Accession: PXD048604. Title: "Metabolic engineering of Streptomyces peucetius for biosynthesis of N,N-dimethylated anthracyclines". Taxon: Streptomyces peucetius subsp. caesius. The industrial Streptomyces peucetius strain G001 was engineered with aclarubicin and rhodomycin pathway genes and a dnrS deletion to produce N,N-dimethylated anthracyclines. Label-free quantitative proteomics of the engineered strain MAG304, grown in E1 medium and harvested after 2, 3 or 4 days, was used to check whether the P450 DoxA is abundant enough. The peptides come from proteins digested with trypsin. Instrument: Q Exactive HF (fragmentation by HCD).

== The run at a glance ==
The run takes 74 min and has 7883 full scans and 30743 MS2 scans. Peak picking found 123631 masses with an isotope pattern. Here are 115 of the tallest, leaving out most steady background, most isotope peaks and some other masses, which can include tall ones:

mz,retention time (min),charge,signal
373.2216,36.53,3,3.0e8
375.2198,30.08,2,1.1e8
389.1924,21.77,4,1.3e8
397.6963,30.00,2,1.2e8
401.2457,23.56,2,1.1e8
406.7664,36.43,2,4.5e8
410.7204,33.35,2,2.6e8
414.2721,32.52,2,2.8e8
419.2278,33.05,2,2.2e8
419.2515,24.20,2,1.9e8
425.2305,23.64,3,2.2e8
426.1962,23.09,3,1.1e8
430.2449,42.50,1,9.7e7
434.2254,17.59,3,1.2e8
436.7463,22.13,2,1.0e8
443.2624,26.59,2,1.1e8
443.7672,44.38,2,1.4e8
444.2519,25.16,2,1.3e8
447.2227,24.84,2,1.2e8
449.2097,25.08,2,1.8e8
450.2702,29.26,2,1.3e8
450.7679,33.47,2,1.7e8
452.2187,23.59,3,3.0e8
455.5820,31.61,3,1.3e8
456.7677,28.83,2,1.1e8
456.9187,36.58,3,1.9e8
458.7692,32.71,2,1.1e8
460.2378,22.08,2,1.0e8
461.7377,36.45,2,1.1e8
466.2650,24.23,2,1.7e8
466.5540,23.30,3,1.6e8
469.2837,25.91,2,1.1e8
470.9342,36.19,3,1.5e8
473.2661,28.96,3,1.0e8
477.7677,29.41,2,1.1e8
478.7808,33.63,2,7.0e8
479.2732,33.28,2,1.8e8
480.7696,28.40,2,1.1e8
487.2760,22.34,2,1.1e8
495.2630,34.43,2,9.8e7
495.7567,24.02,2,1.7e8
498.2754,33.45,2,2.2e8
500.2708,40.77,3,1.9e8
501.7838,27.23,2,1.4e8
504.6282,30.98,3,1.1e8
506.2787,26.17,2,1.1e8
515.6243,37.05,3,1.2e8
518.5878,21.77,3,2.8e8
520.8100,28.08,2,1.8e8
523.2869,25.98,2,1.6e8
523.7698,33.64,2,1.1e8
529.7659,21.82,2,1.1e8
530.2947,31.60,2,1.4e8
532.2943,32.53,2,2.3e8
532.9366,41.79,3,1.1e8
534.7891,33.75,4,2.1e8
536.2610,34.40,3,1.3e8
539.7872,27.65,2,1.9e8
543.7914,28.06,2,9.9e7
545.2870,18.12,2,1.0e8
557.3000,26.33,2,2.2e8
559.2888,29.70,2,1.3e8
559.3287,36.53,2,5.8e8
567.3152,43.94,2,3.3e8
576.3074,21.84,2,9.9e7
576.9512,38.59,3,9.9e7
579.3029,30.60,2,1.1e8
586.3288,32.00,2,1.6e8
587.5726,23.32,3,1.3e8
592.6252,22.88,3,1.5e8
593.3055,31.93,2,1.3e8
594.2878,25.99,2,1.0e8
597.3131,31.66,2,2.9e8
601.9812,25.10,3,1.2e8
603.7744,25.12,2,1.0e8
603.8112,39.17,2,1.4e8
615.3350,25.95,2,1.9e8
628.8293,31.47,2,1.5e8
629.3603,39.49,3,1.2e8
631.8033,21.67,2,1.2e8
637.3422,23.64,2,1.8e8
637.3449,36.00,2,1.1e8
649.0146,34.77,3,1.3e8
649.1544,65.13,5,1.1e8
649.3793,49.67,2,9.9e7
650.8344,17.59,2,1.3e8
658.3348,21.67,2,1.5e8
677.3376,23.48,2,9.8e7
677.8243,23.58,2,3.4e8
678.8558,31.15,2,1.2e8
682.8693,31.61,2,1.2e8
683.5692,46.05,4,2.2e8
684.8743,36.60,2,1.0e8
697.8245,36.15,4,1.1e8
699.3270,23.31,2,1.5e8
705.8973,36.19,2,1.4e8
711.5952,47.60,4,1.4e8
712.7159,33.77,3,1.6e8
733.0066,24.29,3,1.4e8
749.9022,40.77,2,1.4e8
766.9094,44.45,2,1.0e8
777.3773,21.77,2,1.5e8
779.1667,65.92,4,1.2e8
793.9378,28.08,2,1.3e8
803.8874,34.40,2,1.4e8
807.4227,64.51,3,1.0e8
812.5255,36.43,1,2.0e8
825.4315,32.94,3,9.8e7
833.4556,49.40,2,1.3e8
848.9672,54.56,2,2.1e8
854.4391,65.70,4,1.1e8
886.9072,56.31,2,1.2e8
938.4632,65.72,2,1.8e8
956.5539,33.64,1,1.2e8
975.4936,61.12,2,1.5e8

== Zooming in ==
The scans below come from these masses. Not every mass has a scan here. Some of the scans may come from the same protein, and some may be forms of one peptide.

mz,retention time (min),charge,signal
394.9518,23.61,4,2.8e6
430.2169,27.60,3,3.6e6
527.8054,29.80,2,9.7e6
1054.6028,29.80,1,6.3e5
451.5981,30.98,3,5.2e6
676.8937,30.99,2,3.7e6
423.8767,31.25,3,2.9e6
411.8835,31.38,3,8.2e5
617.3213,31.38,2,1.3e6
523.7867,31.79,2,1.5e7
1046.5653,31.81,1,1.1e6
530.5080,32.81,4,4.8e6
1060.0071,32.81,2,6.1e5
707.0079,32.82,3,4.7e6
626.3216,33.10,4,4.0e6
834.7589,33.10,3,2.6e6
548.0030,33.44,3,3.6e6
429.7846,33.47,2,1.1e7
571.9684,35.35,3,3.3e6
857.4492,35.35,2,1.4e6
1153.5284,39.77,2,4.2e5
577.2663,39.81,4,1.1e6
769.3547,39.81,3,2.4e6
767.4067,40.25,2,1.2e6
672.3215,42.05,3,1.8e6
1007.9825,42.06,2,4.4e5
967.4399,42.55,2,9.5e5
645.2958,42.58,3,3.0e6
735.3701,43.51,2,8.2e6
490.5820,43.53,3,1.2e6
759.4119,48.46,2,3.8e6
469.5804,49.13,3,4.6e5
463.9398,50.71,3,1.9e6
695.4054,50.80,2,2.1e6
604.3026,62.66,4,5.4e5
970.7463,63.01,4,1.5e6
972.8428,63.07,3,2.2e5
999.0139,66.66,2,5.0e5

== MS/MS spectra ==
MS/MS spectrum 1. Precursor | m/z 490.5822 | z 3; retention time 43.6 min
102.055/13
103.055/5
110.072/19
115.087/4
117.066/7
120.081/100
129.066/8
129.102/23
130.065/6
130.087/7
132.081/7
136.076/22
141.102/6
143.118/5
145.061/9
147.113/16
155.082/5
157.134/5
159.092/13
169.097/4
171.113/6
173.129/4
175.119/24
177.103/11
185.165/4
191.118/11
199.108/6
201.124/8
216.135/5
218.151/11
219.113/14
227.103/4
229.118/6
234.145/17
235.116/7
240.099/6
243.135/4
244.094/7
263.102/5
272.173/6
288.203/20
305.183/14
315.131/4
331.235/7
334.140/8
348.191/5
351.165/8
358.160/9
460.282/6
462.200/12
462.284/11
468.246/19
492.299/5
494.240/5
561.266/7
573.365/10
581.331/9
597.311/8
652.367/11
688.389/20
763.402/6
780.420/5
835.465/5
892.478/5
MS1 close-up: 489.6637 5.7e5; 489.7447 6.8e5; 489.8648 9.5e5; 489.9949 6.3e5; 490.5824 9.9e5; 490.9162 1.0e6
Explained peaks:
147.113	y1
234.145	y2
305.183	y3
468.246	y4
581.331	y5
652.367	y6
780.420	y7
219.113	b2
334.140	b3
462.200	b4
561.266	b5
129.102	y1-H2O
130.087	y1-NH3
216.135	y2-H2O
763.402	y7-NH3
191.118	a2
201.124	internal VE-CO
229.118	internal VE
244.094	internal DQ
315.131	internal ADQ
348.191	internal ALY
102.055	E immonium
120.081	F immonium
136.076	Y immonium
Best match: FADQVEQALYASK 99%
Protein: 6-phosphogluconate dehydrogenase, decarboxylating (gndA, A0ABY6IFW0)

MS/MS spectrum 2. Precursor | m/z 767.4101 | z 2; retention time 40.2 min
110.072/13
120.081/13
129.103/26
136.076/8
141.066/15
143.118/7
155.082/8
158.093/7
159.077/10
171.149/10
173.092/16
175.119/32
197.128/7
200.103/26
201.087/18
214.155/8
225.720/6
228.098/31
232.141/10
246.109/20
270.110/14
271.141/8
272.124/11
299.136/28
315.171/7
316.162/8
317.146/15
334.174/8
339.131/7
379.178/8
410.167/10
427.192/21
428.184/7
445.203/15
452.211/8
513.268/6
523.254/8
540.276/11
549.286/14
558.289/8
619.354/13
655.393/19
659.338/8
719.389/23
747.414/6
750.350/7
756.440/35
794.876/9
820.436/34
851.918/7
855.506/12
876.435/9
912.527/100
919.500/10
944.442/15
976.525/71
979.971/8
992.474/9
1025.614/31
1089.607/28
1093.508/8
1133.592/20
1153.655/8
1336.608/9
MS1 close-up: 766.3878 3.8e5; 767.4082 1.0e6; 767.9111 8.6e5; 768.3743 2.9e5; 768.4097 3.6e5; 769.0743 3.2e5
Explained peaks:
175.119	y1
232.141	y2
379.178	y3
549.286	y5
719.389	y7
820.436	y8
919.500	y9
976.525	y10
1089.607	y11
246.109	b3
317.146	b4
445.203	b5
558.289	b6
158.093	y1-NH3
655.393	y7-CH4SO
756.440	y8-CH4SO
855.506	y9-CH4SO
912.527	y10-CH4SO
1025.614	y11-CH4SO
228.098	b3-H2O
299.136	b4-H2O
427.192	b5-H2O
540.276	b6-H2O
Best match: SGTAQIGVTGLAVM(ox)GR 99%
Protein: 6-phosphogluconate dehydrogenase, decarboxylating (gndA, A0ABY6IFW0)

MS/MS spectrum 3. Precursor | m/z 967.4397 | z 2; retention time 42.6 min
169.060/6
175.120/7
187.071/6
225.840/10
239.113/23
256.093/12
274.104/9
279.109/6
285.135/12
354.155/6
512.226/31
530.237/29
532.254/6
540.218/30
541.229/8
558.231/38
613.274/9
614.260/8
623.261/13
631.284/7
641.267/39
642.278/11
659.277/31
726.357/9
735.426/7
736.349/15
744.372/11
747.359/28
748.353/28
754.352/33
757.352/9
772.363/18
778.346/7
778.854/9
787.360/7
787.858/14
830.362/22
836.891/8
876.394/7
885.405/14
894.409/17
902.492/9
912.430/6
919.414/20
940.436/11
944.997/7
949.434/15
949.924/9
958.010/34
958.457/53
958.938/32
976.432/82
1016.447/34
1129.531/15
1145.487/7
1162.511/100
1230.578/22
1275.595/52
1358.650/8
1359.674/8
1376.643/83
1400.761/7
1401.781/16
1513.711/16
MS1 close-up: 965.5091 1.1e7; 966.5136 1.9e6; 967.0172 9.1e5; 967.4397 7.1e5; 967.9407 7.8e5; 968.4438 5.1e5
Explained peaks:
747.359	y7
919.414	y9
976.432	y10
1162.511	y11
1275.595	y12
1376.643	y13
1513.711	y14
757.352	y14++
187.071	b2
274.104	b3
558.231	b5
659.277	b6
772.363	b7
787.360	b14++
836.891	b15++
894.409	b16++
1145.487	y11-NH3
1358.650	y13-H2O
748.353	y14-H2O++
169.060	b2-H2O
256.093	b3-H2O
540.218	b5-H2O
641.267	b6-H2O
754.352	b7-H2O
940.436	b8-H2O
778.346	b14-H2O++
885.405	b16-H2O++
530.237	a5
631.284	a6
744.372	a7
958.938	precursor-NH3++
239.113	internal HT
285.135	internal FH
778.854	b14-H2O++ isotope
Best match: EGSFHTLWGGDRTEVDAG 99%
Protein: 6-phosphogluconate dehydrogenase, decarboxylating (gndA, A0ABY6IFW0)

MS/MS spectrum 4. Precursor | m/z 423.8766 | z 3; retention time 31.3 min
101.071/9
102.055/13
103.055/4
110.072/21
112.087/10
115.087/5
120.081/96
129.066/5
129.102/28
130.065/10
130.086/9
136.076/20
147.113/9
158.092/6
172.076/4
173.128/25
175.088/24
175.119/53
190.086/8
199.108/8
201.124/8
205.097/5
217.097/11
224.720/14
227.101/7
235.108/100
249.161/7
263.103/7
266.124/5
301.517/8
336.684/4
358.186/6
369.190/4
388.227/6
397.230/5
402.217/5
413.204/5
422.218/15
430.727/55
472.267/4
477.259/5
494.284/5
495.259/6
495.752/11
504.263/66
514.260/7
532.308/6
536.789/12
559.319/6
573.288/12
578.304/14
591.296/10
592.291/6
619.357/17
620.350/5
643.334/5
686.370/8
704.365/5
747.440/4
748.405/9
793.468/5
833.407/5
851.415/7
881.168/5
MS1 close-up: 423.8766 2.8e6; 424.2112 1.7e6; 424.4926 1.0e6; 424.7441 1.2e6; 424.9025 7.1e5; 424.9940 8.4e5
Explained peaks:
175.119	y1
494.284	y3
402.217	y6++
430.727	y7++
504.263	y8++
263.103	b2
158.092	y1-NH3
477.259	y3-NH3
578.304	y4-NH3
358.186	y5-NH3++
422.218	y7-NH3++
495.259	y8-H2O++
495.752	y8-NH3++
235.108	a2
101.071	internal GA-CO
129.066	internal GA
205.097	internal FG
266.124	internal GAH
110.072	H immonium
112.087	R-NH3 immonium
120.081	F immonium
136.076	Y immonium
Best match: DFFGAHTYRR 80%; or none of these 20%
Protein: 6-phosphogluconate dehydrogenase, decarboxylating (gndA, A0ABY6IFW0), if the peptide is right

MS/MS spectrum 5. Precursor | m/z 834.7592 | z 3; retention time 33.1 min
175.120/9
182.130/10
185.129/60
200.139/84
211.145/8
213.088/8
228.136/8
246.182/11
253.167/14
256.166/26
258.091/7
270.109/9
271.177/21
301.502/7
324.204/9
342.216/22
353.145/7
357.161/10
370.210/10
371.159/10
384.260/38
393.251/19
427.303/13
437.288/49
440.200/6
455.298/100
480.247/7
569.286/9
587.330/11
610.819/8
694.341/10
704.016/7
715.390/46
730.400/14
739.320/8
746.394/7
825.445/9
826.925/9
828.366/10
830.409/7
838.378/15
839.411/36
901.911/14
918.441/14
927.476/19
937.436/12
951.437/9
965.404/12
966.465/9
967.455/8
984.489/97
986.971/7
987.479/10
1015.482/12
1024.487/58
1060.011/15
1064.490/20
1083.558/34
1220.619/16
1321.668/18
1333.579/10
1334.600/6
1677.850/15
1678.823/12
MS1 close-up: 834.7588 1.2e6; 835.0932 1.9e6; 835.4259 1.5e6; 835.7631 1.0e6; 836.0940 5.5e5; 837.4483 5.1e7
Explained peaks:
246.182	y2
393.251	y3
587.330	y5
715.390	y7
830.409	y8
927.476	y9
984.489	y10
1083.558	y11
1220.619	y12
610.819	y12++
1321.668	y13
839.411	y16++
918.441	y18++
1024.487	y20++
1060.011	y21++
185.129	b2
256.166	b3
384.260	b4
455.298	b5
825.445	b9
986.971	b21++
967.455	y10-NH3
1015.482	y20-H2O++
437.288	b5-H2O
427.303	a5
200.139	internal AK
213.088	internal PD
258.091	internal PC(cam)
270.109	internal PDG
271.177	internal AAK
342.216	internal AAKA
357.161	internal PC(cam)V
371.159	internal PDGT
987.479	b21++ isotope
Best match: IAAKAPDGTPC(cam)VTHVGPDGAGHFVK 99%
Protein: 6-phosphogluconate dehydrogenase, decarboxylating (gndA, A0ABY6IFW0)

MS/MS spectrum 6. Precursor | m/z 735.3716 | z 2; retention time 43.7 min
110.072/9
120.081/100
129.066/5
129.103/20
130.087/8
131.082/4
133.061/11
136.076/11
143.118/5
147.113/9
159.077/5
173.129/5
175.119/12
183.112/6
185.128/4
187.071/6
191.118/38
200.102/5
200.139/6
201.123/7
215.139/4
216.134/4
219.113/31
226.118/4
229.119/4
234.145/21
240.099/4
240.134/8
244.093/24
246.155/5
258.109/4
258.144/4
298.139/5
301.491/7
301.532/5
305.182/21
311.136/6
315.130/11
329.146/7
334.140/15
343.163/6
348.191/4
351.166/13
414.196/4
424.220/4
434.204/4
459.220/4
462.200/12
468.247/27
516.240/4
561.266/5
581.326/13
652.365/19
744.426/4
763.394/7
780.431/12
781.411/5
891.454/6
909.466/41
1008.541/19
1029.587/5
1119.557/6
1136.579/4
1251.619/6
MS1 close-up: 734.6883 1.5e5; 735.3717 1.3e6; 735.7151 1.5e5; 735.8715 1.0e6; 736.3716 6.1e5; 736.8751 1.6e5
The same neutral mass as scan 1, in a different charge state and at about the same time. The peaks in common include scan 1's b5, y1, y2, y3, y4, y5, y6 and y7.
Explained peaks:
147.113	y1
234.145	y2
305.182	y3
468.247	y4
581.326	y5
652.365	y6
780.431	y7
909.466	y8
1008.541	y9
1136.579	y10
1251.619	y11
219.113	b2
334.140	b3
462.200	b4
561.266	b5
129.103	y1-H2O
130.087	y1-NH3
216.134	y2-H2O
763.394	y7-NH3
891.454	y8-H2O
1119.557	y10-NH3
191.118	a2
434.204	a4
131.082	internal AS-CO
159.077	internal AS
185.128	internal AL
187.071	internal AD
200.102	internal QA
201.123	internal VE-CO
229.119	internal VE
240.099	internal EQ-H2O
244.093	internal DQ
258.109	internal EQ
311.136	internal EQA-H2O
315.130	internal ADQ
329.146	internal EQA
343.163	internal DQV
348.191	internal ALY
414.196	internal ADQV
120.081	F immonium
136.076	Y immonium
Best match: FADQVEQALYASK 99%
Protein: 6-phosphogluconate dehydrogenase, decarboxylating (gndA, A0ABY6IFW0)

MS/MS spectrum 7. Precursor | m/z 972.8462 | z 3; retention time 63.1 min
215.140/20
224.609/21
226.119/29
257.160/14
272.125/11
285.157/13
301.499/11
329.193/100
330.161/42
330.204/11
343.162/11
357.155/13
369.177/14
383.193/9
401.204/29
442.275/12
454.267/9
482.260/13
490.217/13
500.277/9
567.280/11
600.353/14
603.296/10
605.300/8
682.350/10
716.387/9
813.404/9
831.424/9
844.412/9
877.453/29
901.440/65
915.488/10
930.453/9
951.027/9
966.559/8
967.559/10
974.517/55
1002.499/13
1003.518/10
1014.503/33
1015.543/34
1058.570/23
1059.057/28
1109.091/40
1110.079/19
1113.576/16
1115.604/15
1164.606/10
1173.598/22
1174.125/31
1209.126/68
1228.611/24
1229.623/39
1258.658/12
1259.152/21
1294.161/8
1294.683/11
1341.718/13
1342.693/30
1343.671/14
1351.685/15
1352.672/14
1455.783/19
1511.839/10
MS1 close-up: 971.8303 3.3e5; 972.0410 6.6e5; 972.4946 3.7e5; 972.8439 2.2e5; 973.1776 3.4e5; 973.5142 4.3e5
Explained peaks:
877.453	y9
915.488	y18++
951.027	y19++
1058.570	y21++
1109.091	y22++
1173.598	y23++
1209.126	y24++
1258.658	y25++
1294.161	y26++
1351.685	y27++
215.140	b2
330.161	b3
401.204	b4
500.277	b5
1164.606	y23-H2O++
1342.693	y27-H2O++
383.193	b4-H2O
482.260	b5-H2O
682.350	b7-H2O
1259.152	y25++ isotope
Best match: TLDAVAETSQATAVIRPSLDAFRDAGLAG 90%

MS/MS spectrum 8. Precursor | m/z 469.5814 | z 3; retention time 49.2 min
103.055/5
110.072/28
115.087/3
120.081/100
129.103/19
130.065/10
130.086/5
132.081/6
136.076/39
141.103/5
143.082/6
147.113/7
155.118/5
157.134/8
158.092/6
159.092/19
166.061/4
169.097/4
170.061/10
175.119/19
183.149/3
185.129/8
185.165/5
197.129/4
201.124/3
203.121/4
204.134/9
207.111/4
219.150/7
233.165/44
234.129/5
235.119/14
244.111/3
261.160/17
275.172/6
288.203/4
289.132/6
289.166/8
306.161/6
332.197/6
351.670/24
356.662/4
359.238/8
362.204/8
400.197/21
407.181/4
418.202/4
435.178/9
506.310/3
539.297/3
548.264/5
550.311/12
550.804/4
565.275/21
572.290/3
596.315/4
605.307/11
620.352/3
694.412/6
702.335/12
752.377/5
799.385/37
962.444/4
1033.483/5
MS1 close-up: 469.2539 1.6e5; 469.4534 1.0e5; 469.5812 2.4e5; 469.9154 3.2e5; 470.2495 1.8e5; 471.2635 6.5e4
Explained peaks:
175.119	y1
289.166	y2
418.202	y3
565.275	y4
702.335	y5
351.670	y5++
799.385	y6
400.197	y6++
962.444	y7
1033.483	y8
261.160	b2
158.092	y1-NH3
233.165	a2
157.134	internal LA-CO
185.129	internal LA
235.119	internal PH
332.197	internal FLA
110.072	H immonium
120.081	F immonium
136.076	Y immonium
Best match: LFLAYPHFENR 99%

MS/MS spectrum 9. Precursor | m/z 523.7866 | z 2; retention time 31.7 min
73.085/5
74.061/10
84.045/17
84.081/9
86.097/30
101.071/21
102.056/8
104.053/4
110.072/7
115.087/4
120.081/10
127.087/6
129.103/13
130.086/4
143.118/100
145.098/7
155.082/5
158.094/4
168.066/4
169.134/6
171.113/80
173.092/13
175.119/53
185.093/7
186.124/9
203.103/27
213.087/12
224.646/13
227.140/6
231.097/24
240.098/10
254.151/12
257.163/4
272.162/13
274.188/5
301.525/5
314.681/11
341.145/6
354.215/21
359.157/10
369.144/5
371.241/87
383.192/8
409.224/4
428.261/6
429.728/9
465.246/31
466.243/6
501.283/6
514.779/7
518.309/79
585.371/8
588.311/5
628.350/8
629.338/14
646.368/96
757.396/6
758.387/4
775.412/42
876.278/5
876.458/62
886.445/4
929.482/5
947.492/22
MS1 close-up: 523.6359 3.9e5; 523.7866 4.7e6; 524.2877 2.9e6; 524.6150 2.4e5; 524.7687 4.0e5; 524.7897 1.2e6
Explained peaks:
175.119	y1
274.188	y2
371.241	y3
518.309	y4
646.368	y5
775.412	y6
876.458	y7
947.492	y8
171.113	b2
272.162	b3
158.094	y1-NH3
257.163	y2-NH3
354.215	y3-NH3
501.283	y4-NH3
629.338	y5-NH3
757.396	y6-H2O
758.387	y6-NH3
429.728	y7-H2O++
929.482	y8-H2O
465.246	y8-H2O++
254.151	b3-H2O
383.192	b4-H2O
143.118	a2
514.779	precursor-H2O++
145.098	internal AT-CO
155.082	internal AT-H2O
173.092	internal AT
203.103	internal TE-CO
213.087	internal TE-H2O
231.097	internal TE
341.145	internal TEQ-H2O
359.157	internal TEQ
74.061	T immonium
84.045	E-H2O immonium
101.071	Q immonium
102.056	E immonium
120.081	F immonium
Best match: VATEQFPVR 99%

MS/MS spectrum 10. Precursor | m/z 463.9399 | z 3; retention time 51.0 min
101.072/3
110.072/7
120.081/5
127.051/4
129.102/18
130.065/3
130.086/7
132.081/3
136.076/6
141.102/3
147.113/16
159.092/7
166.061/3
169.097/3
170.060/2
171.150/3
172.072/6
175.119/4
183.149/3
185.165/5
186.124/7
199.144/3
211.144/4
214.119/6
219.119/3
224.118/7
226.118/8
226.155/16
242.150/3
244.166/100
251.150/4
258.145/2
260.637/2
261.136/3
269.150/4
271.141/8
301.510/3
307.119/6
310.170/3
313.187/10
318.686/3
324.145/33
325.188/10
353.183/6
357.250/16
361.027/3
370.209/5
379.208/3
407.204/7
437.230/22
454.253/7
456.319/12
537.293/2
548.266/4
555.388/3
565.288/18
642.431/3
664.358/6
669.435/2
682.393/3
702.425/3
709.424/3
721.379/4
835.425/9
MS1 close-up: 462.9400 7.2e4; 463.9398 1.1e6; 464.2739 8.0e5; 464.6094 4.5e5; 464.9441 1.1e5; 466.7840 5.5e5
Explained peaks:
147.113	y1
244.166	y2
357.250	y3
456.319	y4
555.388	y5
669.435	y6
324.145	b2
437.230	b3
219.119	b3++
565.288	b4
664.358	b5
721.379	b6
835.425	b7
129.102	y1-H2O
130.086	y1-NH3
226.155	y2-H2O
709.424	y7-NH3
548.266	b4-NH3
537.293	a4
171.150	internal VV-CO
172.072	internal GN
183.149	internal IP-CO
186.124	internal NV-CO
199.144	internal VV
211.144	internal IP
214.119	internal NV
242.150	internal LQ
251.150	internal HL
271.141	internal VGN
313.187	internal NVV
370.209	internal VGNV
379.208	internal HLQ
101.072	Q immonium
110.072	H immonium
159.092	W immonium
Best match: WHLQVGNVVIPK 99%

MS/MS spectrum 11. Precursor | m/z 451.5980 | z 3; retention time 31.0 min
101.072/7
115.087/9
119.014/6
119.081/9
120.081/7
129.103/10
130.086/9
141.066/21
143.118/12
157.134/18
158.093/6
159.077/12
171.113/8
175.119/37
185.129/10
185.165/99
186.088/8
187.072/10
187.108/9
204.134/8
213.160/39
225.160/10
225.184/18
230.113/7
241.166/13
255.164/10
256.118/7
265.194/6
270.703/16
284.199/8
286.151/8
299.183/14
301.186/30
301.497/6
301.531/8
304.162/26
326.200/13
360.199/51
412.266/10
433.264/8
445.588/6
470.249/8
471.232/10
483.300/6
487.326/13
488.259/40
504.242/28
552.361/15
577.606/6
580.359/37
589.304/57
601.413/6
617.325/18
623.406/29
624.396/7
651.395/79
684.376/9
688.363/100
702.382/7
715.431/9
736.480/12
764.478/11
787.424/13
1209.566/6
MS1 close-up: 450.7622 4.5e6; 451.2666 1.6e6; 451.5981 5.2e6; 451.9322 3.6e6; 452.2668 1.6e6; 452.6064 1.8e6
Explained peaks:
175.119	y1
360.199	y3
488.259	y4
589.304	y5
702.382	y6
299.183	b3
412.266	b4
255.164	b5++
580.359	b6
651.395	b7
326.200	b7++
764.478	b8
433.264	b9++
158.093	y1-NH3
286.151	y2-NH3
470.249	y4-H2O
471.232	y4-NH3
684.376	y6-H2O
115.087	a2
552.361	a6
736.480	a8
445.588	precursor-H2O+++
101.072	Q immonium
Best match: AARLPAALTQGQR 99%
Protein: 6-phosphogluconate dehydrogenase, decarboxylating (gndA, A0ABY6IFW0)

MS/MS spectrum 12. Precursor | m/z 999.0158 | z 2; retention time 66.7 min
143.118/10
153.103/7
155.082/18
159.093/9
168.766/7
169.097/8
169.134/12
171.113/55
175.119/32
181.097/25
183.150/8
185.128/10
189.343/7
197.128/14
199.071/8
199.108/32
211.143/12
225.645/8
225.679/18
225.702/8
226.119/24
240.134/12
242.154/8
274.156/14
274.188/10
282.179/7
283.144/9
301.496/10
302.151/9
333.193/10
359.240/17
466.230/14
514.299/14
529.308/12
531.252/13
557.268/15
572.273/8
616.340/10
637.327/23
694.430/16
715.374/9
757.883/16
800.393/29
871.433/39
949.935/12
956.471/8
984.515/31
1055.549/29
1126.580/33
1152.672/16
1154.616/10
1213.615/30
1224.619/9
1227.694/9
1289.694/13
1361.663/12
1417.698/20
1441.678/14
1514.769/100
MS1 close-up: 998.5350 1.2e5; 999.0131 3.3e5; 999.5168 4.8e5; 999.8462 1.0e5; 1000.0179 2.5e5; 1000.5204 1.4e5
Explained peaks:
175.119	y1
359.240	y3
800.393	y6
984.515	y8
1055.549	y9
1213.615	y11
1417.698	y13
1514.769	y14
757.883	y14++
637.327	b7
871.433	b9
1126.580	b12
466.230	b5-NH3
155.082	internal PG
169.134	internal VP-CO
171.113	internal PT-CO
181.097	internal PT-H2O
185.128	internal AL
197.128	internal VP
199.108	internal PT
302.151	internal PGF
531.252	internal PGFSAA
Best match: QGVPTPGFSAALAYYDALR 99%
Protein: 6-phosphogluconate dehydrogenase, decarboxylating (gndA, A0ABY6IFW0)

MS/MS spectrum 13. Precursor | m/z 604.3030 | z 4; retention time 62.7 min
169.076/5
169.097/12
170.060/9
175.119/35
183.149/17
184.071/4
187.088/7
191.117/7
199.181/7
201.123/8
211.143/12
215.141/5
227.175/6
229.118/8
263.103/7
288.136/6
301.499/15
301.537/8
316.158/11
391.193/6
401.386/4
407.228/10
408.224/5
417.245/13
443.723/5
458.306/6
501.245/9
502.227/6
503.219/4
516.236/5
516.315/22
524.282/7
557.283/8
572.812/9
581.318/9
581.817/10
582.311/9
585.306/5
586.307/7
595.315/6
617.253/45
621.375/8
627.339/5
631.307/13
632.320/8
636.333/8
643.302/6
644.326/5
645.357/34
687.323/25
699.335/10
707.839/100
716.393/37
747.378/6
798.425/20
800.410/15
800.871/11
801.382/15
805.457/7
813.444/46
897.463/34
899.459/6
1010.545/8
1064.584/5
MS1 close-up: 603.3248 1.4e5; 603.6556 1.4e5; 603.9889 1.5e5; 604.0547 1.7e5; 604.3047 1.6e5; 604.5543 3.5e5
Explained peaks:
175.119	y1
417.245	y3
516.315	y4
645.357	y5
716.393	y6
813.444	y7
407.228	y7++
502.227	b4
617.253	b5
443.723	b7++
557.283	b9++
707.839	b11++
169.097	internal PA
201.123	internal DI-CO
229.118	internal DI
Best match: RSEEDIRINWDWPAEVLER picked at isotope +1 85%; or RSEEDIRIN(deam)WDWPAEVLER 10%

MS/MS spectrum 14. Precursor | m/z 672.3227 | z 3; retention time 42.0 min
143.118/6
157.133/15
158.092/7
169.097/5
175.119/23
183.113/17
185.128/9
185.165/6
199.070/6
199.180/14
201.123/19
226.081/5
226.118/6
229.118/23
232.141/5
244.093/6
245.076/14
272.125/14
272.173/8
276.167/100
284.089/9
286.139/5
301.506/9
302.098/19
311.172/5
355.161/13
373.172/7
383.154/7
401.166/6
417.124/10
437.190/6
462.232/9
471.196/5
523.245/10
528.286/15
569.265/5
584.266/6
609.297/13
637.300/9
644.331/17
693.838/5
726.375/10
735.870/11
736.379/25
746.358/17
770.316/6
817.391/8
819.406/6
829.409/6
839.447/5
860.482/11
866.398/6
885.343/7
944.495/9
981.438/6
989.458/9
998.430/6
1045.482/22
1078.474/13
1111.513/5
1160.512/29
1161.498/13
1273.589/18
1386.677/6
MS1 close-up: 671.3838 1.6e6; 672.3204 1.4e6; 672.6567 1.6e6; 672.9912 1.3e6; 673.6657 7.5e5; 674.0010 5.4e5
Explained peaks:
175.119	y1
276.167	y2
462.232	y4
609.297	y5
746.358	y6
817.391	y7
1045.482	y10
523.245	y10++
1160.512	y11
1273.589	y12
637.300	y12++
1386.677	y13
693.838	y13++
829.409	y16++
229.118	b2
158.092	y1-NH3
201.123	a2
245.076	internal DE
272.125	internal GDV
284.089	internal DEG-H2O
286.139	internal IDG
302.098	internal DEG
401.166	internal EGDV
417.124	internal DEGD
471.196	internal HFAD
Best match: LDEGDVIIDGGNAHFADTR 99%
Protein: 6-phosphogluconate dehydrogenase, decarboxylating (gndA, A0ABY6IFW0)

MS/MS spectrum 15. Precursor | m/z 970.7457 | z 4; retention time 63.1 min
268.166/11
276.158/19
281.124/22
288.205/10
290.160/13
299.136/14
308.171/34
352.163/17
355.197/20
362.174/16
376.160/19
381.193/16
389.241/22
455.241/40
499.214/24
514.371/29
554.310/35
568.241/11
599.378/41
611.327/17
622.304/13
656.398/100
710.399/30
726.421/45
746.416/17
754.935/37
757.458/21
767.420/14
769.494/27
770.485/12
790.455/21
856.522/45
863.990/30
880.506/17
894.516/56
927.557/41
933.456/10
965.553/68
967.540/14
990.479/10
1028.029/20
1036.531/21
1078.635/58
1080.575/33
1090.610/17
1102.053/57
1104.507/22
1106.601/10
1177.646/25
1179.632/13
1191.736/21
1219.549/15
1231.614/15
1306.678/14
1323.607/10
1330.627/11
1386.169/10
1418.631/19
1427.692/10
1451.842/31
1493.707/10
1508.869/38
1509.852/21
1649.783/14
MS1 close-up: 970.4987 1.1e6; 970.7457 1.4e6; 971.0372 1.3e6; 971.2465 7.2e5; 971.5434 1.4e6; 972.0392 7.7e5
Explained peaks:
276.158	y2
389.241	y3
599.378	y5
656.398	y6
769.494	y7
856.522	y8
927.557	y9
1090.610	y10
1177.646	y11
1306.678	y12
1427.692	y29++
308.171	b3
455.241	b4
554.310	b5
611.327	b6
710.399	b7
767.420	b8
880.506	b9
967.540	b10
1036.531	b22++
1102.053	b23++
290.160	b3-H2O
268.166	internal LGP
299.136	internal PGGS
355.197	internal GPSI
499.214	internal PGGSAE
Best match: GIHFVGVGISGGEEGALHGPSIMPGGSAESYASLGPLLEK picked at isotope +2 99%
Protein: 6-phosphogluconate dehydrogenase, decarboxylating (gndA, A0ABY6IFW0)

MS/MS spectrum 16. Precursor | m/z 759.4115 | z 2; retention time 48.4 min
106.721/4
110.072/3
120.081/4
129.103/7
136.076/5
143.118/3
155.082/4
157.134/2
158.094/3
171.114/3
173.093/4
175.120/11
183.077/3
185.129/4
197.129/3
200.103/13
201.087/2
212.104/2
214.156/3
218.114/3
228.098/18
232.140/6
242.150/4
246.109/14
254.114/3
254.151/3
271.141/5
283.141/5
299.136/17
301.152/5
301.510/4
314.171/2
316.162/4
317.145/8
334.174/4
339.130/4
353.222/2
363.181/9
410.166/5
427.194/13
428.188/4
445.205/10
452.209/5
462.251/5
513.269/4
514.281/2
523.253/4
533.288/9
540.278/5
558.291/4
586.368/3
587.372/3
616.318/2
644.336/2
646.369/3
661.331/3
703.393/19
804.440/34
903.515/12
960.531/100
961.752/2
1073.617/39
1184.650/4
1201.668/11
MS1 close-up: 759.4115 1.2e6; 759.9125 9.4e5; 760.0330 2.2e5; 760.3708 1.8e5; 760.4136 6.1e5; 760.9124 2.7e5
Compared with scan 2, the neutral mass is about 16.00 Da lighter. Shared peaks include that scan's b3, b4, b5, b6, y1 and y2. Moved by the same mass: scan 2's y3 to 363.181, y5 to 533.288, y7 to 703.393, y8 to 804.440, y9 to 903.515.
Explained peaks:
175.120	y1
232.140	y2
363.181	y3
462.251	y4
533.288	y5
646.369	y6
703.393	y7
804.440	y8
903.515	y9
960.531	y10
1073.617	y11
1201.668	y12
246.109	b3
317.145	b4
445.205	b5
558.291	b6
158.094	y1-NH3
1184.650	y12-NH3
228.098	b3-H2O
299.136	b4-H2O
427.194	b5-H2O
540.278	b6-H2O
218.114	a3
143.118	internal IG-CO
155.082	internal TA-H2O
157.134	internal LA-CO
171.114	internal IG
173.093	internal TA
185.129	internal LA
200.103	internal AQ
214.156	internal QI-CO
242.150	internal QI
283.141	internal TAQ-H2O
301.152	internal TAQ
Best match: SGTAQIGVTGLAVMGR 99%
Protein: 6-phosphogluconate dehydrogenase, decarboxylating (gndA, A0ABY6IFW0)

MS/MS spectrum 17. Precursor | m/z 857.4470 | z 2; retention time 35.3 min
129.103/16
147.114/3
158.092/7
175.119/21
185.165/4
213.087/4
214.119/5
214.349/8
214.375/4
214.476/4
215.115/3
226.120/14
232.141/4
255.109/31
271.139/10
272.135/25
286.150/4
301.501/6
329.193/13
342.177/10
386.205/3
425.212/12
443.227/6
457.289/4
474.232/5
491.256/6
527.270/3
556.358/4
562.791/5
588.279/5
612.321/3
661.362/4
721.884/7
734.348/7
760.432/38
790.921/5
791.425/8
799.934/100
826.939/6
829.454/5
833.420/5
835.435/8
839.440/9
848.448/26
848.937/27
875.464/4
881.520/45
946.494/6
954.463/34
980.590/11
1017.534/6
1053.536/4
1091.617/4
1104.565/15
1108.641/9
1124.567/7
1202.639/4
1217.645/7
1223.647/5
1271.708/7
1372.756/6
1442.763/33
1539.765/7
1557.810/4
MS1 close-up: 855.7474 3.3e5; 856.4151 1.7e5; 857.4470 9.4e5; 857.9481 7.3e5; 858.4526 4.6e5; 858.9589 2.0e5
Explained peaks:
175.119	y1
232.141	y2
491.256	y5
661.362	y7
760.432	y8
875.464	y9
946.494	y10
1017.534	y11
1104.565	y12
1217.645	y13
1442.763	y15
721.884	y15++
799.934	y16++
272.135	b2
839.440	b8
954.463	b9
1053.536	b10
527.270	b10++
1124.567	b11
562.791	b11++
1223.647	b12
612.321	b12++
1539.765	b16
158.092	y1-NH3
215.115	y2-NH3
286.150	y3-NH3
474.232	y5-NH3
790.921	y16-H2O++
791.425	y16-NH3++
255.109	b2-NH3
848.448	precursor-H2O++
848.937	precursor-NH3++
226.120	internal PQ
Best match: DRPQLSAADVAVSTAGR 99%

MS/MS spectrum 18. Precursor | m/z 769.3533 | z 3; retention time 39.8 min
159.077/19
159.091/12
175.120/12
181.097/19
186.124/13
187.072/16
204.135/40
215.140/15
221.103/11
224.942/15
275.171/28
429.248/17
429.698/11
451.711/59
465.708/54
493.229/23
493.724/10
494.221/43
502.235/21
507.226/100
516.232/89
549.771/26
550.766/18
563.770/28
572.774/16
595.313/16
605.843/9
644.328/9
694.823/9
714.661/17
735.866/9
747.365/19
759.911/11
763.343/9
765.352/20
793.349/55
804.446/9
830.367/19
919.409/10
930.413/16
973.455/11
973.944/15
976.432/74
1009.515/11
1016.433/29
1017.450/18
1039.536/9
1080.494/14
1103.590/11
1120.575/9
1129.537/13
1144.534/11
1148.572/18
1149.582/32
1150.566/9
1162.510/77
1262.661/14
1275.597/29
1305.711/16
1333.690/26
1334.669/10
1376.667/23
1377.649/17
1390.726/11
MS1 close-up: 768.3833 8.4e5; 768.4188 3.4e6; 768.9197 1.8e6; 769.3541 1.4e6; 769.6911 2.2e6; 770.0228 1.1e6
Relative to scan 3, the neutral mass is about 372.17 Da heavier. Recurring here: that scan's y7, y9, y10, y11, y12 and y13. Moved by the same mass, divided by the ion's charge: that scan's b5 to 930.413 (b8 here), b7 to 1144.534 (b10 here), b14++ to 973.455 (b17++ here), b16++ to 1080.494 (b19++ here).
Explained peaks:
747.365	y7
919.409	y9
976.432	y10
1162.510	y11
1275.597	y12
1376.667	y13
502.235	b4
793.349	b7
930.413	b8
465.708	b8++
516.232	b9++
1144.534	b10
572.774	b10++
973.455	b17++
1080.494	b19++
507.226	b9-H2O++
563.770	b10-H2O++
765.352	a7
763.343	precursor-H2O+++
159.077	internal EG-CO
187.072	internal EG
215.140	internal TL
159.091	W immonium
Best match: TDREGSFHTLWGGDRTEVDAG 99%
Protein: 6-phosphogluconate dehydrogenase, decarboxylating (gndA, A0ABY6IFW0)

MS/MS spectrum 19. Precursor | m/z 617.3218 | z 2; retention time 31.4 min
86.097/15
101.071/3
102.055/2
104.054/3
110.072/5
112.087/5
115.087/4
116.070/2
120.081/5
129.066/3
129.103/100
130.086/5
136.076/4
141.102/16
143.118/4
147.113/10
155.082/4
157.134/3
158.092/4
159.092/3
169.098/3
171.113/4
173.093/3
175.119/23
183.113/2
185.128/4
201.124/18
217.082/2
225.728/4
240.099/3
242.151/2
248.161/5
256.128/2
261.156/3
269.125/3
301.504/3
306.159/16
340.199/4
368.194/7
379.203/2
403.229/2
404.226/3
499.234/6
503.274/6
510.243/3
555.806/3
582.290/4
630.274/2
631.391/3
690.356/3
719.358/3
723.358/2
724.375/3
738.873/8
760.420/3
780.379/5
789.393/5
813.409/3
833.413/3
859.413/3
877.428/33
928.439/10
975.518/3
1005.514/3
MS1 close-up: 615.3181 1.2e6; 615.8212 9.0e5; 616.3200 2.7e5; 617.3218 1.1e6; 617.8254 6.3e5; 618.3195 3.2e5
Explained peaks:
147.113	y1
248.161	y2
379.203	y3
510.243	y4
723.358	y6
780.379	y7
877.428	y8
1005.514	y9
503.274	y9++
129.103	y1-H2O
130.086	y1-NH3
859.413	y8-H2O
201.124	a2
269.125	internal PGN
368.194	internal PGNV
499.234	internal PGNVM
630.274	internal PGNVMM
86.097	L/I immonium
104.054	M immonium
Best match: DIKPGNVMMTK 99%

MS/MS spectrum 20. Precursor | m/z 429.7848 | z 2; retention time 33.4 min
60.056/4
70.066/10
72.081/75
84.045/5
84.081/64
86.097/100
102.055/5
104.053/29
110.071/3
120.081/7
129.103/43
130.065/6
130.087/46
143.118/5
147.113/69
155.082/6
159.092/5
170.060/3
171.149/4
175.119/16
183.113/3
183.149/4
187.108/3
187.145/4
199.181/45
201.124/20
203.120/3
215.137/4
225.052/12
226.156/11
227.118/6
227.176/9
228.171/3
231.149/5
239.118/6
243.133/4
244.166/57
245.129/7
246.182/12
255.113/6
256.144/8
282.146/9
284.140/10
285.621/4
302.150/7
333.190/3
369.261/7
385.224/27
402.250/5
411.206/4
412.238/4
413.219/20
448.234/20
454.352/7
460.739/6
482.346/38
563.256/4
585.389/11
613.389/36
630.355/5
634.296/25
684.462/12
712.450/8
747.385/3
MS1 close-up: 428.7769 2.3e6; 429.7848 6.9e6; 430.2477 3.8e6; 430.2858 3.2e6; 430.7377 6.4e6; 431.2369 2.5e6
Explained peaks:
147.113	y1
246.182	y2
369.261	b3
482.346	b4
613.389	b5
712.450	b6
129.103	y1-H2O
130.087	y1-NH3
228.171	y2-H2O
454.352	a4
585.389	a5
684.462	a6
72.081	V immonium
84.081	K-NH3 immonium
86.097	L/I immonium
104.053	M immonium
Best match: RLVIMVK 75%; or none of these 25%
Protein: 6-phosphogluconate dehydrogenase, decarboxylating (gndA, A0ABY6IFW0), if the peptide is right

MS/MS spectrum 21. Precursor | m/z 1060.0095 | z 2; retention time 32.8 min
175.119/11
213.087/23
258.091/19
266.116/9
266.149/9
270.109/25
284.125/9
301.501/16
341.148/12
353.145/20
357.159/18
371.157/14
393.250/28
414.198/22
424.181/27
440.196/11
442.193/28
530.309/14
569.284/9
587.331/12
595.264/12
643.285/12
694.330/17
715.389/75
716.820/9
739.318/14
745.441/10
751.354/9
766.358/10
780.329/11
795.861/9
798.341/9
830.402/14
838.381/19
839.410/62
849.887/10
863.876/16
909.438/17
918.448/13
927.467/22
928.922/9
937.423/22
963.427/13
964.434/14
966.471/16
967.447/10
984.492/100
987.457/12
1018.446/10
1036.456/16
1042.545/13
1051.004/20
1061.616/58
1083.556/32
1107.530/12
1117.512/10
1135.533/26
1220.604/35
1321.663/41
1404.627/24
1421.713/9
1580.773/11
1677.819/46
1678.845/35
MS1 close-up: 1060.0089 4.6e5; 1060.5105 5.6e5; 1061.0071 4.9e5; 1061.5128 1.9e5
Compared with scan 5, this peptide measures about 383.25 Da lighter. Recurring here: that scan's y8, y9, y10, y11, y12, y13, y16++ and y18++. Moved by the same mass: scan 5's b9 to 442.193 (b5 here).
Explained peaks:
393.250	y3
530.309	y4
587.331	y5
715.389	y7
830.402	y8
927.467	y9
984.492	y10
1083.556	y11
1220.604	y12
1321.663	y13
1580.773	y15
1677.819	y16
839.410	y16++
918.448	y18++
284.125	b3
341.148	b4
442.193	b5
798.341	b8
1036.456	b10
1135.533	b11
1404.627	b14
863.876	b18++
937.423	b19++
966.471	y10-H2O
967.447	y10-NH3
909.438	y18-H2O++
266.116	b3-H2O
424.181	b5-H2O
780.329	b8-H2O
1018.446	b10-H2O
1117.512	b11-H2O
414.198	a5
1107.530	a11
1051.004	precursor-H2O++
213.087	internal PD
258.091	internal PC(cam)
270.109	internal PDG
357.159	internal PC(cam)V
371.157	internal PDGT
595.264	internal PC(cam)VTH
694.330	internal PC(cam)VTHV
Best match: APDGTPC(cam)VTHVGPDGAGHFVK 99%
Protein: 6-phosphogluconate dehydrogenase, decarboxylating (gndA, A0ABY6IFW0)

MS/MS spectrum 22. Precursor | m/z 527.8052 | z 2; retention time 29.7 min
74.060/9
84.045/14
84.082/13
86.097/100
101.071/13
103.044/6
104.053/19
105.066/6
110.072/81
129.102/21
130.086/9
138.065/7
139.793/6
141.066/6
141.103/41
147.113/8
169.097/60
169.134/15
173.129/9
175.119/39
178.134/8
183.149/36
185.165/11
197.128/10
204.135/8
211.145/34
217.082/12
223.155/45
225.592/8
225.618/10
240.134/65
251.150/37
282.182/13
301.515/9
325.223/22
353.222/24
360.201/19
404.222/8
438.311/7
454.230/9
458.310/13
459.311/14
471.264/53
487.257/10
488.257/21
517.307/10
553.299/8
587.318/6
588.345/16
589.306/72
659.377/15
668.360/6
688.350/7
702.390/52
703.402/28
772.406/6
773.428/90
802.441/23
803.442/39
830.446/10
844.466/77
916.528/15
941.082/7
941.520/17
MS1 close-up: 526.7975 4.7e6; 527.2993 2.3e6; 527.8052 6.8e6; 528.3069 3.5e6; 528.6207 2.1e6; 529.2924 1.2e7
Relative to scan 11, this peptide measures about 298.18 Da lighter. Recurring here: scan 11's y1, y3, y4, y5 and y6. Shifted by that mass: scan 11's b6 to 282.182 (b3 here), b7 to 353.222 (b4 here).
Explained peaks:
175.119	y1
360.201	y3
488.257	y4
589.306	y5
702.390	y6
773.428	y7
844.466	y8
941.520	y9
471.264	y9++
211.145	b2
282.182	b3
353.222	b4
183.149	a2
325.223	a4
141.103	internal PA-CO
169.097	internal PA
240.134	internal PAA
74.060	T immonium
84.045	Q-NH3 immonium
86.097	L/I immonium
101.071	Q immonium
Best match: LPAALTQGQR 99%
Protein: 6-phosphogluconate dehydrogenase, decarboxylating (gndA, A0ABY6IFW0)

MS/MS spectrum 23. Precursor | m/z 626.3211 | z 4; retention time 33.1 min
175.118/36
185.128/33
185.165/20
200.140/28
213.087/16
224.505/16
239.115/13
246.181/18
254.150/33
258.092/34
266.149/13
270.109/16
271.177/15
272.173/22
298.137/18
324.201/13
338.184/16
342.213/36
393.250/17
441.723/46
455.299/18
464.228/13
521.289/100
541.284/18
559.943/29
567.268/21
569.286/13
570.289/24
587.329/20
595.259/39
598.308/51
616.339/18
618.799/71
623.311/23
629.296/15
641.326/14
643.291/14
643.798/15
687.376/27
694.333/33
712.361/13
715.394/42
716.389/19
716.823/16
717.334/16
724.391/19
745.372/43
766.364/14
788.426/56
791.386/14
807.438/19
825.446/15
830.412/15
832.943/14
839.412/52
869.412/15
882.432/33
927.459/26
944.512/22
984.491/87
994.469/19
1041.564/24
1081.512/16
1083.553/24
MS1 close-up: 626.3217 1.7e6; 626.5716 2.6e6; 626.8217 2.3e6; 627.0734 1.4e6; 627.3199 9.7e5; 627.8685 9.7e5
The same neutral mass as scan 5, in a different charge state and at about the same time. Recurring here: that scan's y3, y5, y7, y8, y9, y10, y11 and y16++.
Explained peaks:
246.181	y2
393.250	y3
587.329	y5
715.394	y7
830.412	y8
927.459	y9
984.491	y10
1083.553	y11
839.412	y16++
559.943	y16+++
185.128	b2
455.299	b5
724.391	b8
825.446	b9
807.438	b9-H2O
254.150	internal VGP
270.109	internal PDG
271.177	internal AAK
338.184	internal VTH
342.213	internal AAKA
694.333	internal PC(cam)VTHV
Best match: IAAKAPDGTPC(cam)VTHVGPDGAGHFVK 99%
Protein: 6-phosphogluconate dehydrogenase, decarboxylating (gndA, A0ABY6IFW0)

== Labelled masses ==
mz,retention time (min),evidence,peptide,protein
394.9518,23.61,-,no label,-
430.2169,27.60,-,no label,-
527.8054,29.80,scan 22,LPAALTQGQR,gndA
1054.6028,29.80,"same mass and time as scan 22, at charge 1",LPAALTQGQR,gndA
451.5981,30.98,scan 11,AARLPAALTQGQR,gndA
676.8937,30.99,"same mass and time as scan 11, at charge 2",AARLPAALTQGQR,gndA
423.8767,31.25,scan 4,DFFGAHTYRR (uncertain),"gndA, if the peptide is right"
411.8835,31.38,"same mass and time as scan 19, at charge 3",DIKPGNVMMTK,-
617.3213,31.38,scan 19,DIKPGNVMMTK,-
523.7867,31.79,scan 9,VATEQFPVR,-
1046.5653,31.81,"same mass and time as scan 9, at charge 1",VATEQFPVR,-
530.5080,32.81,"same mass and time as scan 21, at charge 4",APDGTPC(cam)VTHVGPDGAGHFVK,gndA
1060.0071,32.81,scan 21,APDGTPC(cam)VTHVGPDGAGHFVK,gndA
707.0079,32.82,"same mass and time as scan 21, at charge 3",APDGTPC(cam)VTHVGPDGAGHFVK,gndA
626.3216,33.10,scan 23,IAAKAPDGTPC(cam)VTHVGPDGAGHFVK,gndA
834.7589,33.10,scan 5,IAAKAPDGTPC(cam)VTHVGPDGAGHFVK,gndA
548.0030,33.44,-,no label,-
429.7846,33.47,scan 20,RLVIMVK (uncertain),"gndA, if the peptide is right"
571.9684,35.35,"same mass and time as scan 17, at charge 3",DRPQLSAADVAVSTAGR,-
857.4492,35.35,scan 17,DRPQLSAADVAVSTAGR,-
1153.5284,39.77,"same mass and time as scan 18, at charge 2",TDREGSFHTLWGGDRTEVDAG,gndA
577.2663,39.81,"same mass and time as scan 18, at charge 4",TDREGSFHTLWGGDRTEVDAG,gndA
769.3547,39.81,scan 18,TDREGSFHTLWGGDRTEVDAG,gndA
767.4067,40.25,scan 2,SGTAQIGVTGLAVM(ox)GR,gndA
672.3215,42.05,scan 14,LDEGDVIIDGGNAHFADTR,gndA
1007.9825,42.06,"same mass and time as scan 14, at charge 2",LDEGDVIIDGGNAHFADTR,gndA
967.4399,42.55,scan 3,EGSFHTLWGGDRTEVDAG,gndA
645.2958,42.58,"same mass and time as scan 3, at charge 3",EGSFHTLWGGDRTEVDAG,gndA
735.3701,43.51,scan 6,FADQVEQALYASK,gndA
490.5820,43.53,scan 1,FADQVEQALYASK,gndA
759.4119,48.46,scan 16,SGTAQIGVTGLAVMGR,gndA
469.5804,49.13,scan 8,LFLAYPHFENR,-
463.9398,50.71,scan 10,WHLQVGNVVIPK,-
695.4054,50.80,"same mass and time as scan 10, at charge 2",WHLQVGNVVIPK,-
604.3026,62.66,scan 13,RSEEDIRINWDWPAEVLER picked at isotope +1,-
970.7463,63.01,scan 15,GIHFVGVGISGGEEGALHGPSIMPGGSAESYASLGPLLEK picked at isotope +2,gndA
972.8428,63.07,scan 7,TLDAVAETSQATAVIRPSLDAFRDAGLAG,-
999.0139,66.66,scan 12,QGVPTPGFSAALAYYDALR,gndA

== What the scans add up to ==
- Scans 1, 2, 3, 5, 6, 11, 12, 14, 15, 16, 18, 21, 22 and 23: 11 peptides of 6-phosphogluconate dehydrogenase, decarboxylating (gndA, A0ABY6IFW0). These scans cover residues 2-17, 93-111, 121-185, 321-333, 418-449 and 460-480 of its 480 residues. Scans 4 and 20 may belong here too.